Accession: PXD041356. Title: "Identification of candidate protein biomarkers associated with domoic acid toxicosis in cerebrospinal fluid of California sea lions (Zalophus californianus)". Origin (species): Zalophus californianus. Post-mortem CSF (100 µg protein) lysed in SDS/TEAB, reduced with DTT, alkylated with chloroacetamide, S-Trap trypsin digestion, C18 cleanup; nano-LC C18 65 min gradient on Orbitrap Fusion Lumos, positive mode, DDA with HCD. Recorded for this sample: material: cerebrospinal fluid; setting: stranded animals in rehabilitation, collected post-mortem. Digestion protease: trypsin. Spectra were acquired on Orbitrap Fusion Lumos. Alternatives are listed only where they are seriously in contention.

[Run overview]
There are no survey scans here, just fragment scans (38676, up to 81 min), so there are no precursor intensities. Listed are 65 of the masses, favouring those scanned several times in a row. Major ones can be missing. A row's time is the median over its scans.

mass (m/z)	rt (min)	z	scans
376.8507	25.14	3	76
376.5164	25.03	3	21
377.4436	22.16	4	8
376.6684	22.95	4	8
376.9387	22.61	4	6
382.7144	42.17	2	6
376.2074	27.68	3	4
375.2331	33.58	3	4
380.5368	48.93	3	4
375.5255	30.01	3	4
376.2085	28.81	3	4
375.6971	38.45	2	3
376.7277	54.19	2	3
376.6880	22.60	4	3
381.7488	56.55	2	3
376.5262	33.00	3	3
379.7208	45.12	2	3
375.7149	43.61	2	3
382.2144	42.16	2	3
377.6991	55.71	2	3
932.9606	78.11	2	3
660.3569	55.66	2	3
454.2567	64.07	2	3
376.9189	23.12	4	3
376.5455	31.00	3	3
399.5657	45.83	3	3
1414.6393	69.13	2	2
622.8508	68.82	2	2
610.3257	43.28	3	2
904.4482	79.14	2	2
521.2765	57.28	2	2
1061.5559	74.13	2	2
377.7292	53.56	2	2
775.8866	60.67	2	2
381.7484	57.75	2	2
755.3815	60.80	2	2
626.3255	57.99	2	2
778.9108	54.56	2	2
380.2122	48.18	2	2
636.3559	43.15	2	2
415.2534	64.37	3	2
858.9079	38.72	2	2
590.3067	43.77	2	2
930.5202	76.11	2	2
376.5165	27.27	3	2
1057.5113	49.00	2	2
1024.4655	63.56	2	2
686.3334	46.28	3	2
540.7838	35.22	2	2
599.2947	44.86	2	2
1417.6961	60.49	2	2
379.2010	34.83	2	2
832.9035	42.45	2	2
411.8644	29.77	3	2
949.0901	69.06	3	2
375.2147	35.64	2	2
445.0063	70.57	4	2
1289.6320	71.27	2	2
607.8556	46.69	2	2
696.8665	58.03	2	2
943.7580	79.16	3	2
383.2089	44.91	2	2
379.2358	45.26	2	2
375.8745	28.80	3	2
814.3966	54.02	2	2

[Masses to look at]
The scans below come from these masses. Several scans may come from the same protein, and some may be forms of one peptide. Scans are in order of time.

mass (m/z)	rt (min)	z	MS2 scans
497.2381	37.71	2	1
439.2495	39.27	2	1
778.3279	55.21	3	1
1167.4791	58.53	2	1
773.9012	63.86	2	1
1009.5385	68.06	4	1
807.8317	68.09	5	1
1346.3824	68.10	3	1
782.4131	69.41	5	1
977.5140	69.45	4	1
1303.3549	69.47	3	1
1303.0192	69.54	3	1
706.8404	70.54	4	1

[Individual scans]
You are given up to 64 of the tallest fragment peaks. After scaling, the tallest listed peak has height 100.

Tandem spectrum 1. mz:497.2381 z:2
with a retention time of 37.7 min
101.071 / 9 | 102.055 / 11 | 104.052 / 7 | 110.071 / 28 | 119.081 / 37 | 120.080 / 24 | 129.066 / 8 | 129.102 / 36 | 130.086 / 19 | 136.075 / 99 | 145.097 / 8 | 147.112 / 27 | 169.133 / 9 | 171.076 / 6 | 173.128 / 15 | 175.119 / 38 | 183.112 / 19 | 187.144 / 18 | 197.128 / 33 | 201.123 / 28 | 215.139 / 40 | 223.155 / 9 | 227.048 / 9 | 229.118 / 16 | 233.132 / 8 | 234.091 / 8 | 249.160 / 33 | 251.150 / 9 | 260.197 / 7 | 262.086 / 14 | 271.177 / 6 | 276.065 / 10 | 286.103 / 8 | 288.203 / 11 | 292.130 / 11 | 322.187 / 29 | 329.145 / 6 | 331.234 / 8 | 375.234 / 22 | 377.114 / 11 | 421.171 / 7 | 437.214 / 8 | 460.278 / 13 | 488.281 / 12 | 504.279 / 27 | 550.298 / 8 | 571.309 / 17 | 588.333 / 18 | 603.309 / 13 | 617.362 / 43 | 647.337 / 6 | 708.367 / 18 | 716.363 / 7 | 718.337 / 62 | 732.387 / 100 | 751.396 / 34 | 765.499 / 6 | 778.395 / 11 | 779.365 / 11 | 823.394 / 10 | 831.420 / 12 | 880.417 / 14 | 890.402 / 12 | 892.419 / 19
Identified fragments:
* 175.12 = y1
* 288.20 = y2
* 375.23 = y3
* 504.28 = y4
* 617.36 = y5
* 732.39 = y6
* 892.42 = y7
* 262.09 = b2
* 377.11 = b3
* 271.18 = y2-NH3
* 234.09 = a2
* 102.06 = imm. E
Ranking:
  TC(cam)DLESLR, 0.99
Protein: Glial fibrillary acidic protein (LOC113907962, A0A6J2AXR3)

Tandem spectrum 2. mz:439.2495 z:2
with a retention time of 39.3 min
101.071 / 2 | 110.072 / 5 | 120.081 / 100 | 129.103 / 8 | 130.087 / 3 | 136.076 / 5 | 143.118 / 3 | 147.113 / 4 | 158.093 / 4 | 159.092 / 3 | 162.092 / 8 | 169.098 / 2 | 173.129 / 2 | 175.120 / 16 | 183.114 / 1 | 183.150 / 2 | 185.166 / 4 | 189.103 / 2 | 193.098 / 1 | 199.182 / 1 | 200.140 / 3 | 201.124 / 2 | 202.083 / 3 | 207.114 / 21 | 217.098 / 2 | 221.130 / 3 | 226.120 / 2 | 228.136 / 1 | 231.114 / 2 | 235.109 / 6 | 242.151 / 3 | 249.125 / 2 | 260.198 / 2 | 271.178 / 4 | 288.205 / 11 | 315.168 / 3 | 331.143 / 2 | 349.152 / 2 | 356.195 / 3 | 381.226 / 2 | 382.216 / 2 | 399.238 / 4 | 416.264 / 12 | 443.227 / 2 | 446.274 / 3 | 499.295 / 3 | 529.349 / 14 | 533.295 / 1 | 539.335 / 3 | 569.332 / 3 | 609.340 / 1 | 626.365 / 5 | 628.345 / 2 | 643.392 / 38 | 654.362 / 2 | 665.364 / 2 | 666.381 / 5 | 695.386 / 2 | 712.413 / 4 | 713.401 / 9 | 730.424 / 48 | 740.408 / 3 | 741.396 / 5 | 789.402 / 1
Identified fragments:
* 175.12 = y1
* 288.21 = y2
* 416.26 = y3
* 529.35 = y4
* 643.39 = y5
* 730.42 = y6
* 235.11 = b2
* 349.15 = b3
* 158.09 = y1-NH3
* 271.18 = y2-NH3
* 399.24 = y3-NH3
* 626.37 = y5-NH3
* 712.41 = y6-H2O
* 713.40 = y6-NH3
* 217.10 = b2-H2O
* 331.14 = b3-H2O
* 207.11 = a2
* 200.14 = int(NI-CO)
* 202.08 = int(SN)
* 228.14 = int(NI)
* 242.15 = int(IQ)
* 315.17 = int(SNI)
* 356.20 = int(NIQ)
* 443.23 = int(SNIQ)
* 101.07 = imm. Q
* 120.08 = imm. F
Ranking:
  FSNIQIR, 0.50
  FSNLQIR, 0.50
The I/L forms fit the peaks equally well.
Protein: Glial fibrillary acidic protein (LOC113907962, A0A6J2AXR3)

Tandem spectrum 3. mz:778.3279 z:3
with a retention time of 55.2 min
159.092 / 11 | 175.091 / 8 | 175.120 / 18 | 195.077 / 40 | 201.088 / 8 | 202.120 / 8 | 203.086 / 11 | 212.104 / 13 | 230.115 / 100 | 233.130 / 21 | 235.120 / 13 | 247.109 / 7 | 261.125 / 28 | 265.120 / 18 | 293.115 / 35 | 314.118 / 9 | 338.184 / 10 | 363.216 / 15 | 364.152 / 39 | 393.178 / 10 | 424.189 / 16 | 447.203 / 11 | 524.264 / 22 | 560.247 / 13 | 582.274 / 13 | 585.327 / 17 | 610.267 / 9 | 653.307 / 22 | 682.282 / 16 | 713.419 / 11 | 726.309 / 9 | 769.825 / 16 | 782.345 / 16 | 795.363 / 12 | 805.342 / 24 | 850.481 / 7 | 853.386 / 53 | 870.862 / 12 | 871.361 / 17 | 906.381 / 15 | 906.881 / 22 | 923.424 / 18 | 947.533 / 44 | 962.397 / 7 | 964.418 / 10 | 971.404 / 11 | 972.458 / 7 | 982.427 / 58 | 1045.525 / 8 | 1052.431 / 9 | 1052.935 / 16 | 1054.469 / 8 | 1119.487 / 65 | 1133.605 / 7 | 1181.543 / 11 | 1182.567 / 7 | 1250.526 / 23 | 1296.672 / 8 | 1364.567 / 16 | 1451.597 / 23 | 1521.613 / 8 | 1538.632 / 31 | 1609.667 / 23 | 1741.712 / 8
Identified fragments:
* 175.12 = y1
* 338.18 = y2
* 524.26 = y3
* 653.31 = y4
* 782.35 = y5
* 853.39 = y6
* 982.43 = y7
* 1119.49 = y8
* 560.25 = y8++
* 1250.53 = y9
* 1364.57 = y10
* 1451.60 = y11
* 726.31 = y11++
* 1538.63 = y12
* 769.83 = y12++
* 1609.67 = y13
* 805.34 = y13++
* 870.86 = y14++
* 906.38 = y15++
* 1052.43 = y17++
* 230.12 = b2
* 393.18 = b3
* 964.42 = y7-H2O
* 1521.61 = y12-NH3
* 962.40 = y16-NH3++
* 212.10 = b2-H2O
* 202.12 = a2
* 175.09 = int(AM-CO)
* 201.09 = int(EA)
* 203.09 = int(AM)
* 265.12 = int(YE-CO)
* 293.12 = int(YE)
* 364.15 = int(YEA)
* 159.09 = imm. W
* 871.36 = y14++ iso1
* 906.88 = y15++ iso1
* 1052.94 = y17++ iso1
Ranking:
  TQYEAMASSNMHEAEEWYR, 0.99
Protein: Glial fibrillary acidic protein (LOC113907962, A0A6J2AXR3)

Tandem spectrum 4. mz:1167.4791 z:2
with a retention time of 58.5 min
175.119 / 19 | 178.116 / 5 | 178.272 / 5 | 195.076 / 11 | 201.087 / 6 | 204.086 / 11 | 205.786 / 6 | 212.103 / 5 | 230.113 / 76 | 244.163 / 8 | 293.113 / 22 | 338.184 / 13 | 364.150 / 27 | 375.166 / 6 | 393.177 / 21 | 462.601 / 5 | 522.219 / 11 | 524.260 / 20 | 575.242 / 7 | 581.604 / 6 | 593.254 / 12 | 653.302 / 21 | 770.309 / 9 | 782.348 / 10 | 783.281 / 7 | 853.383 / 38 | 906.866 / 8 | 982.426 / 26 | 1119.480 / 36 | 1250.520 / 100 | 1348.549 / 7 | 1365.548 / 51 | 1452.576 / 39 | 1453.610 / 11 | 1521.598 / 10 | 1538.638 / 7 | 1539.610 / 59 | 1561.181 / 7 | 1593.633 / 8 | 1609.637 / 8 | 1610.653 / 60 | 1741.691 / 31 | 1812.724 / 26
Relative to scan 3, this peptide measures about 0.98 Da heavier. Recurring here: that scan's y2, y3, y4, y5, y6, y7, y8 and y9. Shifted by that mass, divided by the ion's charge: scan 3's y10 to 1365.55, y11 to 1452.58, y12 to 1539.61, y12++ to 770.31, y13 to 1610.65.
Identified fragments:
* 175.12 = y1
* 338.18 = y2
* 524.26 = y3
* 653.30 = y4
* 782.35 = y5
* 853.38 = y6
* 982.43 = y7
* 1119.48 = y8
* 1250.52 = y9
* 1365.55 = y10
* 1452.58 = y11
* 1539.61 = y12
* 770.31 = y12++
* 1610.65 = y13
* 1741.69 = y14
* 1812.72 = y15
* 906.87 = y15++
* 230.11 = b2
* 393.18 = b3
* 522.22 = b4
* 593.25 = b5
* 1521.60 = y12-H2O
* 1593.63 = y13-NH3
* 212.10 = b2-H2O
* 375.17 = b3-H2O
* 575.24 = b5-H2O
* 201.09 = int(EA)
* 293.11 = int(YE)
* 364.15 = int(YEA)
Ranking:
  TQYEAMASSN(deam)MHEAEEWYR, 0.99
Protein: Glial fibrillary acidic protein (LOC113907962, A0A6J2AXR3)

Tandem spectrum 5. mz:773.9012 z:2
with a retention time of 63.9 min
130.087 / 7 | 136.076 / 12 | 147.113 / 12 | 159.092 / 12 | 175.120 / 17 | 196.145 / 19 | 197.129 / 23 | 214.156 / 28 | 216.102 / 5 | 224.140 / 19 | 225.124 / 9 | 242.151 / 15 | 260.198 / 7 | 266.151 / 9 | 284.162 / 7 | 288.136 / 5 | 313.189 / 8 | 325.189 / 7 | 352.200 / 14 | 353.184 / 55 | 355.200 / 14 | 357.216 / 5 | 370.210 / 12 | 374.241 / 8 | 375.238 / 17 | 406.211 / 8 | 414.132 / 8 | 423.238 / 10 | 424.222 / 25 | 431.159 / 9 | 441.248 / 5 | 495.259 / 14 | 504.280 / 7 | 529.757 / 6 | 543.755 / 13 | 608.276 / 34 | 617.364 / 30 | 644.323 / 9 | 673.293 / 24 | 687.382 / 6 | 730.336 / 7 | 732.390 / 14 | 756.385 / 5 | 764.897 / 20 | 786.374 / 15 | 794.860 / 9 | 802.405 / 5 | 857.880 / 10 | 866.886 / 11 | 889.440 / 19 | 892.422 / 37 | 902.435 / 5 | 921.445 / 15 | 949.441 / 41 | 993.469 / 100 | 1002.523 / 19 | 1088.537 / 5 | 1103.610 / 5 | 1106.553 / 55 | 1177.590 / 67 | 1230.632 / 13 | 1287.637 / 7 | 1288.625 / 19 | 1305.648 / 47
Compared with scan 1, the neutral mass is about 553.33 Da heavier. Shared peaks include scan 1's y1, y3, y4, y5, y6 and y7.
Identified fragments:
* 175.12 = y1
* 375.24 = y3
* 504.28 = y4
* 617.36 = y5
* 732.39 = y6
* 892.42 = y7
* 993.47 = y8
* 1106.55 = y9
* 1177.59 = y10
* 1305.65 = y11
* 242.15 = b2
* 370.21 = b3
* 441.25 = b4
* 1088.54 = y9-H2O
* 1287.64 = y11-H2O
* 1288.63 = y11-NH3
* 644.32 = y11-H2O++
* 224.14 = b2-H2O
* 225.12 = b2-NH3
* 352.20 = b3-H2O
* 353.18 = b3-NH3
* 423.24 = b4-H2O
* 424.22 = b4-NH3
* 214.16 = a2
* 764.90 = parent-H2O++
* 313.19 = int(LQA)
Ranking:
  QLQALTC(cam)DLESLR, 0.99
Protein: Glial fibrillary acidic protein (LOC113907962, A0A6J2AXR3)
Probable second peptide in the scan: TREGNDLYHEMIESGVINLK, 3+, precursor 773.39. Ions: y1 147.11, y2 260.20, y3 374.24, b6 673.29, b7 786.37, b8 949.44, y10 1103.61

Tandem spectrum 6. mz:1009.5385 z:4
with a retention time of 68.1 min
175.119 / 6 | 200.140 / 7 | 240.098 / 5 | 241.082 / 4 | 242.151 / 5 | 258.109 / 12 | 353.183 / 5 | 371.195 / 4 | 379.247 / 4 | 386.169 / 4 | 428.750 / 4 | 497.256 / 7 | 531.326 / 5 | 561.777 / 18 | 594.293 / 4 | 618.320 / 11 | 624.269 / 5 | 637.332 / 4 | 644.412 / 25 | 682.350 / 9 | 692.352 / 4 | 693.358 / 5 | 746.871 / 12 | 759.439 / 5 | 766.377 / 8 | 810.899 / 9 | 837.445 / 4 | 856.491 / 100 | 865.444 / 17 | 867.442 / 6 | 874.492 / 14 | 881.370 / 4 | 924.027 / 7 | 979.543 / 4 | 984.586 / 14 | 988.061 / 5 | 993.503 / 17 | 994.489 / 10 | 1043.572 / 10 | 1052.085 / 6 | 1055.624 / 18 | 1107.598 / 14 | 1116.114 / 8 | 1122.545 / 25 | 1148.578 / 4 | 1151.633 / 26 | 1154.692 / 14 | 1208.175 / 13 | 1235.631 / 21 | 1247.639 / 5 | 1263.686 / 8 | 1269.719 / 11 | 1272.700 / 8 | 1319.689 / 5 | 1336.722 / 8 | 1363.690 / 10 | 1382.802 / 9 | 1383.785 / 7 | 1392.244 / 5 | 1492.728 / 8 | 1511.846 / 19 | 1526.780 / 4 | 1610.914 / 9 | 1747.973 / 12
Identified fragments:
* 175.12 = y1
* 531.33 = y5
* 644.41 = y6
* 759.44 = y7
* 856.49 = y8
* 428.75 = y8++
* 984.59 = y9
* 1055.62 = y10
* 1154.69 = y11
* 1269.72 = y12
* 1382.80 = y13
* 1511.85 = y14
* 1610.91 = y15
* 1747.97 = y16
* 874.49 = y16++
* 924.03 = y17++
* 988.06 = y18++
* 1052.09 = y19++
* 1116.11 = y20++
* 1151.63 = y21++
* 1208.18 = y22++
* 1336.72 = y24++
* 379.25 = b3
* 637.33 = b5
* 766.38 = b6
* 865.44 = b7
* 993.50 = b8
* 497.26 = b8++
* 1122.55 = b9
* 561.78 = b9++
* 1235.63 = b10
* 618.32 = b10++
* 1363.69 = b11
* 682.35 = b11++
* 1492.73 = b12
* 746.87 = b12++
* 810.90 = b13++
* 867.44 = b14++
* 979.54 = y18-NH3++
* 1043.57 = y19-NH3++
* 1107.60 = y20-NH3++
* 1263.69 = y23-NH3++
* 1392.24 = y25-NH3++
* 837.45 = a7
* 200.14 = int(AK)
* 240.10 = int(QE-H2O)
* 242.15 = int(LQ)
* 258.11 = int(QE)
* 353.18 = int(QEL-H2O)
* 371.20 = int(QEL)
* 386.17 = int(QEQ)
Ranking:
  KIHEEEVQELQEQLAQQQVHVELDVAKPDLTAALR, 0.99
Protein: Glial fibrillary acidic protein (LOC113907962, A0A6J2AXR3)

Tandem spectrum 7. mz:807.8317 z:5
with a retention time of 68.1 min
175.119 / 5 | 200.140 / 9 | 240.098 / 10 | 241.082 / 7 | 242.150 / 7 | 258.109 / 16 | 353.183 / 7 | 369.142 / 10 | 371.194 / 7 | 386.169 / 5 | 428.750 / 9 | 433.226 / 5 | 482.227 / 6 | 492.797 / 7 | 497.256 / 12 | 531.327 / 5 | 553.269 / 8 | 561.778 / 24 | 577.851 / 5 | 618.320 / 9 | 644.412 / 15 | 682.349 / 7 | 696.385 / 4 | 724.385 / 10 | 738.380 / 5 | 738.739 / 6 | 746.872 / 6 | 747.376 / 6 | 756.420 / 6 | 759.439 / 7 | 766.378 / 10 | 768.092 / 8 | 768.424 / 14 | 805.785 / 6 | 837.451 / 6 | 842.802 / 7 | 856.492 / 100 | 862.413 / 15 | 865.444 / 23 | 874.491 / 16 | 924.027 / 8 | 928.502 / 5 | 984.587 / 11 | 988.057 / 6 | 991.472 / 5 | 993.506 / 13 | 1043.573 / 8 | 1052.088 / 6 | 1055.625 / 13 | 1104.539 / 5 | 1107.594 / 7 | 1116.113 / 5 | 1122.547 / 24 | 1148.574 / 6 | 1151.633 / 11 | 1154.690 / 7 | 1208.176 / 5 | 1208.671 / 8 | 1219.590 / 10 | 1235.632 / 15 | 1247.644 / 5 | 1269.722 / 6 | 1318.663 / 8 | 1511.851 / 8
The same neutral mass as scan 6, at another charge and at about the same time. Shared peaks include that scan's y14, y16++, y17++, y18++, y19++, y20++, y21++ and y22++.
Identified fragments:
* 175.12 = y1
* 531.33 = y5
* 644.41 = y6
* 759.44 = y7
* 856.49 = y8
* 428.75 = y8++
* 984.59 = y9
* 492.80 = y9++
* 1055.63 = y10
* 1154.69 = y11
* 577.85 = y11++
* 1269.72 = y12
* 1511.85 = y14
* 874.49 = y16++
* 924.03 = y17++
* 988.06 = y18++
* 1052.09 = y19++
* 1116.11 = y20++
* 1151.63 = y21++
* 768.09 = y21+++
* 1208.18 = y22++
* 805.79 = y22+++
* 766.38 = b6
* 865.44 = b7
* 433.23 = b7++
* 993.51 = b8
* 497.26 = b8++
* 1122.55 = b9
* 561.78 = b9++
* 1235.63 = b10
* 618.32 = b10++
* 682.35 = b11++
* 746.87 = b12++
* 1043.57 = y19-NH3++
* 1107.59 = y20-NH3++
* 1104.54 = b9-H2O
* 553.27 = b9-NH3++
* 1318.66 = b22-NH3++
* 738.38 = a6
* 837.45 = a7
* 200.14 = int(AK)
* 240.10 = int(QE-H2O)
* 242.15 = int(LQ)
* 258.11 = int(QE)
* 353.18 = int(QEL-H2O)
* 371.19 = int(QEL)
* 386.17 = int(QEQ)
* 747.38 = b12++ iso1
* 768.42 = y21+++ iso1
* 1208.67 = y22++ iso1
Ranking:
  KIHEEEVQELQEQLAQQQVHVELDVAKPDLTAALR, 0.99
Protein: Glial fibrillary acidic protein (LOC113907962, A0A6J2AXR3)

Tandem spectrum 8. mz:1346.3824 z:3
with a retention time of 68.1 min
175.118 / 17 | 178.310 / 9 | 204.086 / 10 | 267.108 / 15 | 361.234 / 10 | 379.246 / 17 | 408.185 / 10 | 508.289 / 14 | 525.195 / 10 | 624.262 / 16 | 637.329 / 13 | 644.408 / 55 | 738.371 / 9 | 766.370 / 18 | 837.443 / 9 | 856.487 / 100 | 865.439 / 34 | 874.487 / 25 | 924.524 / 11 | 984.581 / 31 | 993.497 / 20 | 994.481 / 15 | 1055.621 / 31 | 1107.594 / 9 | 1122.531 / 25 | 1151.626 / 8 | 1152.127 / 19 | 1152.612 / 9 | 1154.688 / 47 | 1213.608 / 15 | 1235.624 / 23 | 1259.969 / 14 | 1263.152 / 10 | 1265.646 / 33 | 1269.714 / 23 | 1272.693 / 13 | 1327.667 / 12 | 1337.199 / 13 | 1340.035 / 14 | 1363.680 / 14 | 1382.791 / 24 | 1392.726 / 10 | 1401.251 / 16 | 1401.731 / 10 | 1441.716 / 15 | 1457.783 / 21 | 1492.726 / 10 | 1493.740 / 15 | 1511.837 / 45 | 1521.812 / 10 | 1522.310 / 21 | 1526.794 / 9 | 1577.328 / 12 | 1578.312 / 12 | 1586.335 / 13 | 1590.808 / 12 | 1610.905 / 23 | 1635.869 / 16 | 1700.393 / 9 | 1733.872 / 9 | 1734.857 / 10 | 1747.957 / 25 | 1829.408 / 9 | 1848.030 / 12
Identified fragments:
* 175.12 = y1
* 644.41 = y6
* 856.49 = y8
* 984.58 = y9
* 1055.62 = y10
* 1154.69 = y11
* 1269.71 = y12
* 1382.79 = y13
* 1511.84 = y14
* 1610.91 = y15
* 1747.96 = y16
* 874.49 = y16++
* 1151.63 = y21++
* 1272.69 = y23++
* 1337.20 = y24++
* 1401.25 = y25++
* 1457.78 = y26++
* 1522.31 = y27++
* 1586.34 = y28++
* 1635.87 = y29++
* 1700.39 = y30++
* 1265.65 = y33+++
* 379.25 = b3
* 508.29 = b4
* 637.33 = b5
* 766.37 = b6
* 865.44 = b7
* 993.50 = b8
* 1122.53 = b9
* 1235.62 = b10
* 1363.68 = b11
* 1492.73 = b12
* 1734.86 = b14
* 1213.61 = b20++
* 1327.67 = b22++
* 1441.72 = b24++
* 1590.81 = b27++
* 1107.59 = y20-NH3++
* 1392.73 = y25-NH3++
* 1577.33 = y28-H2O++
* 361.23 = b3-H2O
* 738.37 = a6
* 837.44 = a7
* 1340.04 = parent-H2O+++
* 267.11 = int(HE)
* 525.20 = int(HEEE)
* 1152.13 = y21++ iso1
* 1493.74 = b12 iso1
Ranking:
  KIHEEEVQELQEQ(deam)LAQQQVHVELDVAKPDLTAALR selected as M+1, 0.45
  KIHEEEVQELQEQLAQQ(deam)QVHVELDVAKPDLTAALR selected as M+1, 0.15
  KIHEEEVQELQEQLAQ(deam)QQVHVELDVAKPDLTAALR selected as M+1, 0.15
  KIHEEEVQELQEQLAQQQ(deam)VHVELDVAKPDLTAALR selected as M+1, 0.10
Protein: Glial fibrillary acidic protein (LOC113907962, A0A6J2AXR3)

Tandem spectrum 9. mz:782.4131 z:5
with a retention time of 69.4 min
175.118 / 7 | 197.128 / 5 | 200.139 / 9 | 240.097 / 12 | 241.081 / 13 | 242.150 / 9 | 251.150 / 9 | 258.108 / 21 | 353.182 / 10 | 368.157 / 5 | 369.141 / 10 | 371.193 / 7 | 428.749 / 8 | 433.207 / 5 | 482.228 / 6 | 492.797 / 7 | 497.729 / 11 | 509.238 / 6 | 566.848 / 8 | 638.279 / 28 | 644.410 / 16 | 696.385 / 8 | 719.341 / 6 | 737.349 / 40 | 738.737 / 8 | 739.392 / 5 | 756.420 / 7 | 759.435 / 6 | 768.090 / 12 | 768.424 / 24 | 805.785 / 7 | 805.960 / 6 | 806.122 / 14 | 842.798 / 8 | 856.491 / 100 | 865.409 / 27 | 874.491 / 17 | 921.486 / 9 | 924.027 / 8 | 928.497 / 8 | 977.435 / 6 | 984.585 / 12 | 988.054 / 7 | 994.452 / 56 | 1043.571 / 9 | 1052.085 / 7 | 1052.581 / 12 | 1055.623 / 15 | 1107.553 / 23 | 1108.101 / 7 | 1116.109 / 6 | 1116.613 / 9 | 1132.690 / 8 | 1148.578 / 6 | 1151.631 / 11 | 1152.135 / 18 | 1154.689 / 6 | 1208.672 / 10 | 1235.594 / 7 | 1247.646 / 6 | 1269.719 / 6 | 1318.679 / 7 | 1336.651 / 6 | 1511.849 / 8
Identified fragments:
* 175.12 = y1
* 644.41 = y6
* 759.44 = y7
* 856.49 = y8
* 428.75 = y8++
* 984.59 = y9
* 492.80 = y9++
* 1055.62 = y10
* 1154.69 = y11
* 1269.72 = y12
* 1511.85 = y14
* 756.42 = y14++
* 805.96 = y15++
* 874.49 = y16++
* 924.03 = y17++
* 988.05 = y18++
* 1052.09 = y19++
* 1116.11 = y20++
* 1151.63 = y21++
* 768.09 = y21+++
* 805.79 = y22+++
* 251.15 = b2
* 509.24 = b4
* 638.28 = b5
* 737.35 = b6
* 865.41 = b7
* 433.21 = b7++
* 994.45 = b8
* 497.73 = b8++
* 1235.59 = b10
* 1043.57 = y19-NH3++
* 719.34 = b6-H2O
* 200.14 = int(AK)
* 240.10 = int(QE-H2O)
* 242.15 = int(LQ)
* 258.11 = int(QE)
* 353.18 = int(QEL-H2O)
* 371.19 = int(QEL)
* 768.42 = y21+++ iso1
* 806.12 = y22+++ iso1
* 1052.58 = y19++ iso1
* 1116.61 = y20++ iso1
* 1152.14 = y21++ iso1
Ranking:
  IHEEEVQELQEQLAQQQVHVELDVAKPDLTAALR selected as M+1, 0.95
Protein: Glial fibrillary acidic protein (LOC113907962, A0A6J2AXR3)

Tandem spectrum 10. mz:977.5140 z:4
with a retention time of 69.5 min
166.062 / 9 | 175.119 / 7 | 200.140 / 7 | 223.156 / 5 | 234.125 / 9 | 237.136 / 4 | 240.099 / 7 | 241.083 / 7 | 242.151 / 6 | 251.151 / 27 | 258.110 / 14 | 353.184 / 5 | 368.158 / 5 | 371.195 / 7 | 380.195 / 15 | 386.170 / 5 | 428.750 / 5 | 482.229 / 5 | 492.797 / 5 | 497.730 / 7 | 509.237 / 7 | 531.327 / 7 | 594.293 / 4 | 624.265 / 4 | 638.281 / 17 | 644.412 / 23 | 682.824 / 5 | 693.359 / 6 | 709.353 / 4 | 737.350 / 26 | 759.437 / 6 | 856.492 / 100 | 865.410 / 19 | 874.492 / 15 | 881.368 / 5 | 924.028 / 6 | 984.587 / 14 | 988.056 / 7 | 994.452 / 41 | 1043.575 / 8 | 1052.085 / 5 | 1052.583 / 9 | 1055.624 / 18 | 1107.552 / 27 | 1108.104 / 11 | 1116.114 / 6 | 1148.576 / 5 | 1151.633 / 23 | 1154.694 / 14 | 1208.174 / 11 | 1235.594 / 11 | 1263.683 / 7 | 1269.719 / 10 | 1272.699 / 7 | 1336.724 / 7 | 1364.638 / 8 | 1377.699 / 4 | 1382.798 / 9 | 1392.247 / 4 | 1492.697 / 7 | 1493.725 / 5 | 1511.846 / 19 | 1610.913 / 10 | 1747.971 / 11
Against scan 7, this peptide measures about 128.10 Da lighter. Shared peaks include scan 7's y14, y16++, y17++, y18++, y19++, y20++, y21++ and y22++. Shifted by that mass, divided by the ion's charge: that scan's b6 to 638.28 (b5 here), b7 to 737.35 (b6 here), b8 to 865.41 (b7 here), b9 to 994.45 (b8 here), b9++ to 497.73 (b8++ here).
Identified fragments:
* 175.12 = y1
* 531.33 = y5
* 644.41 = y6
* 759.44 = y7
* 856.49 = y8
* 428.75 = y8++
* 984.59 = y9
* 492.80 = y9++
* 1055.62 = y10
* 1154.69 = y11
* 1269.72 = y12
* 1382.80 = y13
* 1511.85 = y14
* 1610.91 = y15
* 1747.97 = y16
* 874.49 = y16++
* 924.03 = y17++
* 988.06 = y18++
* 1052.09 = y19++
* 1116.11 = y20++
* 1151.63 = y21++
* 1208.17 = y22++
* 1336.72 = y24++
* 251.15 = b2
* 380.20 = b3
* 509.24 = b4
* 638.28 = b5
* 737.35 = b6
* 865.41 = b7
* 994.45 = b8
* 497.73 = b8++
* 1235.59 = b10
* 1364.64 = b11
* 682.82 = b11++
* 1492.70 = b12
* 1043.58 = y19-NH3++
* 1263.68 = y23-NH3++
* 1392.25 = y25-NH3++
* 223.16 = a2
* 709.35 = a6
* 200.14 = int(AK)
* 237.14 = int(VH)
* 240.10 = int(QE-H2O)
* 242.15 = int(LQ)
* 258.11 = int(QE)
* 353.18 = int(QEL-H2O)
* 368.16 = int(QEQ-H2O)
* 371.20 = int(QEL)
* 386.17 = int(QEQ)
* 1052.58 = y19++ iso1
Ranking:
  IHEEEVQELQEQLAQQQVHVELDVAKPDLTAALR, 0.99
Protein: Glial fibrillary acidic protein (LOC113907962, A0A6J2AXR3)

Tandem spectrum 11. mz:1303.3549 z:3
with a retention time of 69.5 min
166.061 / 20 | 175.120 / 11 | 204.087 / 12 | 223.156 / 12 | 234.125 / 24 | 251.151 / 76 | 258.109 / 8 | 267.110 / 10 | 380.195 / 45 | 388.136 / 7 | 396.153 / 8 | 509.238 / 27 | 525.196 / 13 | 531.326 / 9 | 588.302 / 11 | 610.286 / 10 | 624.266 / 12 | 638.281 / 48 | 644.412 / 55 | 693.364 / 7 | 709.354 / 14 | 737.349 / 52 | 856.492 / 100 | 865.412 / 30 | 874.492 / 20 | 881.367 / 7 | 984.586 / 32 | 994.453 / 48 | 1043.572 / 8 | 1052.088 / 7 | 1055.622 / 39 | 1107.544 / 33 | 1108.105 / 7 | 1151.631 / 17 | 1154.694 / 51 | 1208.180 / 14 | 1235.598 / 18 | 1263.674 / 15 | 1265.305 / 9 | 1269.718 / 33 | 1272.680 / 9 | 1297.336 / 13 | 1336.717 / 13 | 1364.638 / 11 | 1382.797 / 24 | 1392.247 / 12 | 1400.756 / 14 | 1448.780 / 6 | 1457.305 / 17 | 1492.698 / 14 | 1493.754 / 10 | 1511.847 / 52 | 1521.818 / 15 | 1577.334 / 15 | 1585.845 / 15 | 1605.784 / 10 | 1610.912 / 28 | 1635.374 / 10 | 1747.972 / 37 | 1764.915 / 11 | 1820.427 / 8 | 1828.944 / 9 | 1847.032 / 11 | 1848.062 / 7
Identified fragments:
* 175.12 = y1
* 531.33 = y5
* 644.41 = y6
* 856.49 = y8
* 984.59 = y9
* 1055.62 = y10
* 1154.69 = y11
* 1269.72 = y12
* 1382.80 = y13
* 1511.85 = y14
* 1610.91 = y15
* 1747.97 = y16
* 874.49 = y16++
* 1847.03 = y17
* 1052.09 = y19++
* 1151.63 = y21++
* 1208.18 = y22++
* 1336.72 = y24++
* 1400.76 = y25++
* 1457.31 = y26++
* 1521.82 = y27++
* 1585.85 = y28++
* 1635.37 = y29++
* 1828.94 = y32++
* 251.15 = b2
* 380.20 = b3
* 509.24 = b4
* 638.28 = b5
* 737.35 = b6
* 865.41 = b7
* 994.45 = b8
* 1107.54 = b9
* 1235.60 = b10
* 1364.64 = b11
* 1492.70 = b12
* 1605.78 = b13
* 1043.57 = y19-NH3++
* 1392.25 = y25-NH3++
* 1448.78 = y26-NH3++
* 1577.33 = y28-NH3++
* 1820.43 = y32-NH3++
* 223.16 = a2
* 610.29 = a5
* 709.35 = a6
* 1297.34 = parent-NH3+++
* 258.11 = int(QE)
* 267.11 = int(HE)
* 388.14 = int(EEE)
* 396.15 = int(HEE)
* 525.20 = int(HEEE)
Ranking:
  IHEEEVQELQEQLAQQQVHVELDVAKPDLTAALR selected as M+1, 0.99
Protein: Glial fibrillary acidic protein (LOC113907962, A0A6J2AXR3)

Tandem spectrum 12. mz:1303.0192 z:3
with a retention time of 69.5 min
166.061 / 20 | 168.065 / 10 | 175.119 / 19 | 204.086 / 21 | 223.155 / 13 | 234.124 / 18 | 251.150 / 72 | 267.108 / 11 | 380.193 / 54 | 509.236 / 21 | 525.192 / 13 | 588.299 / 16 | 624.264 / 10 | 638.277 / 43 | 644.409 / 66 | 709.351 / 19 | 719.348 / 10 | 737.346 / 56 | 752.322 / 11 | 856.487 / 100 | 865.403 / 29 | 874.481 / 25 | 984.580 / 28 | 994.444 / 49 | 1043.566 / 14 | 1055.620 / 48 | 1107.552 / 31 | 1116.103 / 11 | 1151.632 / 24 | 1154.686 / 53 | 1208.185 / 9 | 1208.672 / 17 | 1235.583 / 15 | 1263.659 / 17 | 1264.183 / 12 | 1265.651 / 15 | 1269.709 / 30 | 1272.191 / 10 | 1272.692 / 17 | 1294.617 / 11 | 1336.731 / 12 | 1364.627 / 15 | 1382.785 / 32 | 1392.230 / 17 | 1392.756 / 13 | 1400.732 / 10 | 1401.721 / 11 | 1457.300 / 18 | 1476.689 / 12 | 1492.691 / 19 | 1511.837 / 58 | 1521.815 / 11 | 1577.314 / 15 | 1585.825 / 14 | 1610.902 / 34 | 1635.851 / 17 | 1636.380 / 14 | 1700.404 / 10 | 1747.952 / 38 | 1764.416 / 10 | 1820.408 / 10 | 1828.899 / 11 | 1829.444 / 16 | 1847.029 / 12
The same neutral mass as scan 10, at another charge and at about the same time. Recurring here: scan 10's y14, y15, y16, y16++, y20++, y21++, y22++ and y24++.
Identified fragments:
* 175.12 = y1
* 644.41 = y6
* 856.49 = y8
* 984.58 = y9
* 1055.62 = y10
* 1154.69 = y11
* 1269.71 = y12
* 1382.79 = y13
* 1511.84 = y14
* 1610.90 = y15
* 1747.95 = y16
* 874.48 = y16++
* 1847.03 = y17
* 1116.10 = y20++
* 1151.63 = y21++
* 1208.19 = y22++
* 1272.19 = y23++
* 1336.73 = y24++
* 1400.73 = y25++
* 1457.30 = y26++
* 1521.82 = y27++
* 1585.83 = y28++
* 1764.42 = y31++
* 251.15 = b2
* 380.19 = b3
* 509.24 = b4
* 638.28 = b5
* 737.35 = b6
* 865.40 = b7
* 994.44 = b8
* 1235.58 = b10
* 1364.63 = b11
* 1492.69 = b12
* 1043.57 = y19-NH3++
* 1392.23 = y25-NH3++
* 1577.31 = y28-NH3++
* 1820.41 = y32-NH3++
* 719.35 = b6-H2O
* 223.16 = a2
* 709.35 = a6
* 267.11 = int(HE)
* 525.19 = int(HEEE)
* 1272.69 = y23++ iso1
Ranking:
  IHEEEVQELQEQLAQQQVHVELDVAKPDLTAALR, 0.99
Protein: Glial fibrillary acidic protein (LOC113907962, A0A6J2AXR3)

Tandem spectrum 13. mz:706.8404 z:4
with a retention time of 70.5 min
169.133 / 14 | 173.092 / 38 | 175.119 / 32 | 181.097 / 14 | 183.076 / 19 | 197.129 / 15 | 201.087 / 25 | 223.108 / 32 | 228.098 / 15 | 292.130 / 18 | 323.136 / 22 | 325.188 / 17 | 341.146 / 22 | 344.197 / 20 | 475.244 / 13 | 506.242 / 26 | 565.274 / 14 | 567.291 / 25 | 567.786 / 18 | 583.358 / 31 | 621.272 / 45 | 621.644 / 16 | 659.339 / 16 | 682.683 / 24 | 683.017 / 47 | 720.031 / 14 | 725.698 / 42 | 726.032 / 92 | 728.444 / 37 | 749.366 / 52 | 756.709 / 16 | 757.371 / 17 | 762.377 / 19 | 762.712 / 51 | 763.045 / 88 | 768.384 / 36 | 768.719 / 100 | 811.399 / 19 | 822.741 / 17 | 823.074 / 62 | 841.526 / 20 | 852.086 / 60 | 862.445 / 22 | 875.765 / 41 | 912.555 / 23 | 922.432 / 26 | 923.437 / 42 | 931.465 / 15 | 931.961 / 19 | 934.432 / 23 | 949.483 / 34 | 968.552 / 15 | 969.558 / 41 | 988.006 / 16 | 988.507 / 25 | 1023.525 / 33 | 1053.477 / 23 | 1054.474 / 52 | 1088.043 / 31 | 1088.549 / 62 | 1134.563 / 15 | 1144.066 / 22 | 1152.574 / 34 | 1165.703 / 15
Identified fragments:
* 175.12 = y1
* 506.24 = y4
* 621.27 = y5
* 749.37 = y6
* 862.45 = y7
* 949.48 = y8
* 475.24 = y8++
* 1134.56 = y10
* 567.79 = y10++
* 931.47 = y16++
* 988.01 = y17++
* 1023.53 = y18++
* 682.68 = y18+++
* 1088.04 = y19++
* 725.70 = y19+++
* 768.38 = y20+++
* 822.74 = y21+++
* 201.09 = b2
* 183.08 = b2-H2O
* 341.15 = b4-H2O
* 173.09 = a2
* 683.02 = y18+++ iso1
* 726.03 = y19+++ iso1
* 931.96 = y16++ iso1
* 988.51 = y17++ iso1
* 1088.55 = y19++ iso1
Ranking:
  EAASYQEALARLEEEGQSLKDEMAR, 0.99
Protein: Glial fibrillary acidic protein (LOC113907962, A0A6J2AXR3)

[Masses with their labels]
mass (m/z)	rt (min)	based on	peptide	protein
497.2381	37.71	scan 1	TC(cam)DLESLR	Glial fibrillary acidic protein (A0A6J2AXR3)
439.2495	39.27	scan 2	FSNIQIR (I or L uncertain)	Glial fibrillary acidic protein (A0A6J2AXR3)
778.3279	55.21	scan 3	TQYEAMASSNMHEAEEWYR	Glial fibrillary acidic protein (A0A6J2AXR3)
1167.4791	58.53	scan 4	TQYEAMASSN(deam)MHEAEEWYR	Glial fibrillary acidic protein (A0A6J2AXR3)
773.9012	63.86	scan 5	QLQALTC(cam)DLESLR	Glial fibrillary acidic protein (A0A6J2AXR3)
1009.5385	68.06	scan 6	KIHEEEVQELQEQLAQQQVHVELDVAKPDLTAALR	Glial fibrillary acidic protein (A0A6J2AXR3)
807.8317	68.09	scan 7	KIHEEEVQELQEQLAQQQVHVELDVAKPDLTAALR	Glial fibrillary acidic protein (A0A6J2AXR3)
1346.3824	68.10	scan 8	KIHEEEVQELQEQ(deam)LAQQQVHVELDVAKPDLTAALR selected as M+1 (uncertain)	Glial fibrillary acidic protein (A0A6J2AXR3)
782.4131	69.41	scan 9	IHEEEVQELQEQLAQQQVHVELDVAKPDLTAALR selected as M+1	Glial fibrillary acidic protein (A0A6J2AXR3)
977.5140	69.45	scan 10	IHEEEVQELQEQLAQQQVHVELDVAKPDLTAALR	Glial fibrillary acidic protein (A0A6J2AXR3)
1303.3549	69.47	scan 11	IHEEEVQELQEQLAQQQVHVELDVAKPDLTAALR selected as M+1	Glial fibrillary acidic protein (A0A6J2AXR3)
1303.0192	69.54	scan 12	IHEEEVQELQEQLAQQQVHVELDVAKPDLTAALR	Glial fibrillary acidic protein (A0A6J2AXR3)
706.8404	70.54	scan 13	EAASYQEALARLEEEGQSLKDEMAR	Glial fibrillary acidic protein (A0A6J2AXR3)

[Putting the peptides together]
- Scans 1, 2, 3, 4, 5, 6, 7, 8, 9, 10, 11, 12 and 13: 7 peptides of Glial fibrillary acidic protein (LOC113907962, A0A6J2AXR3). These scans cover residues 204-238, 242-260, 290-302, 322-346 and 386-392 of its 474 residues.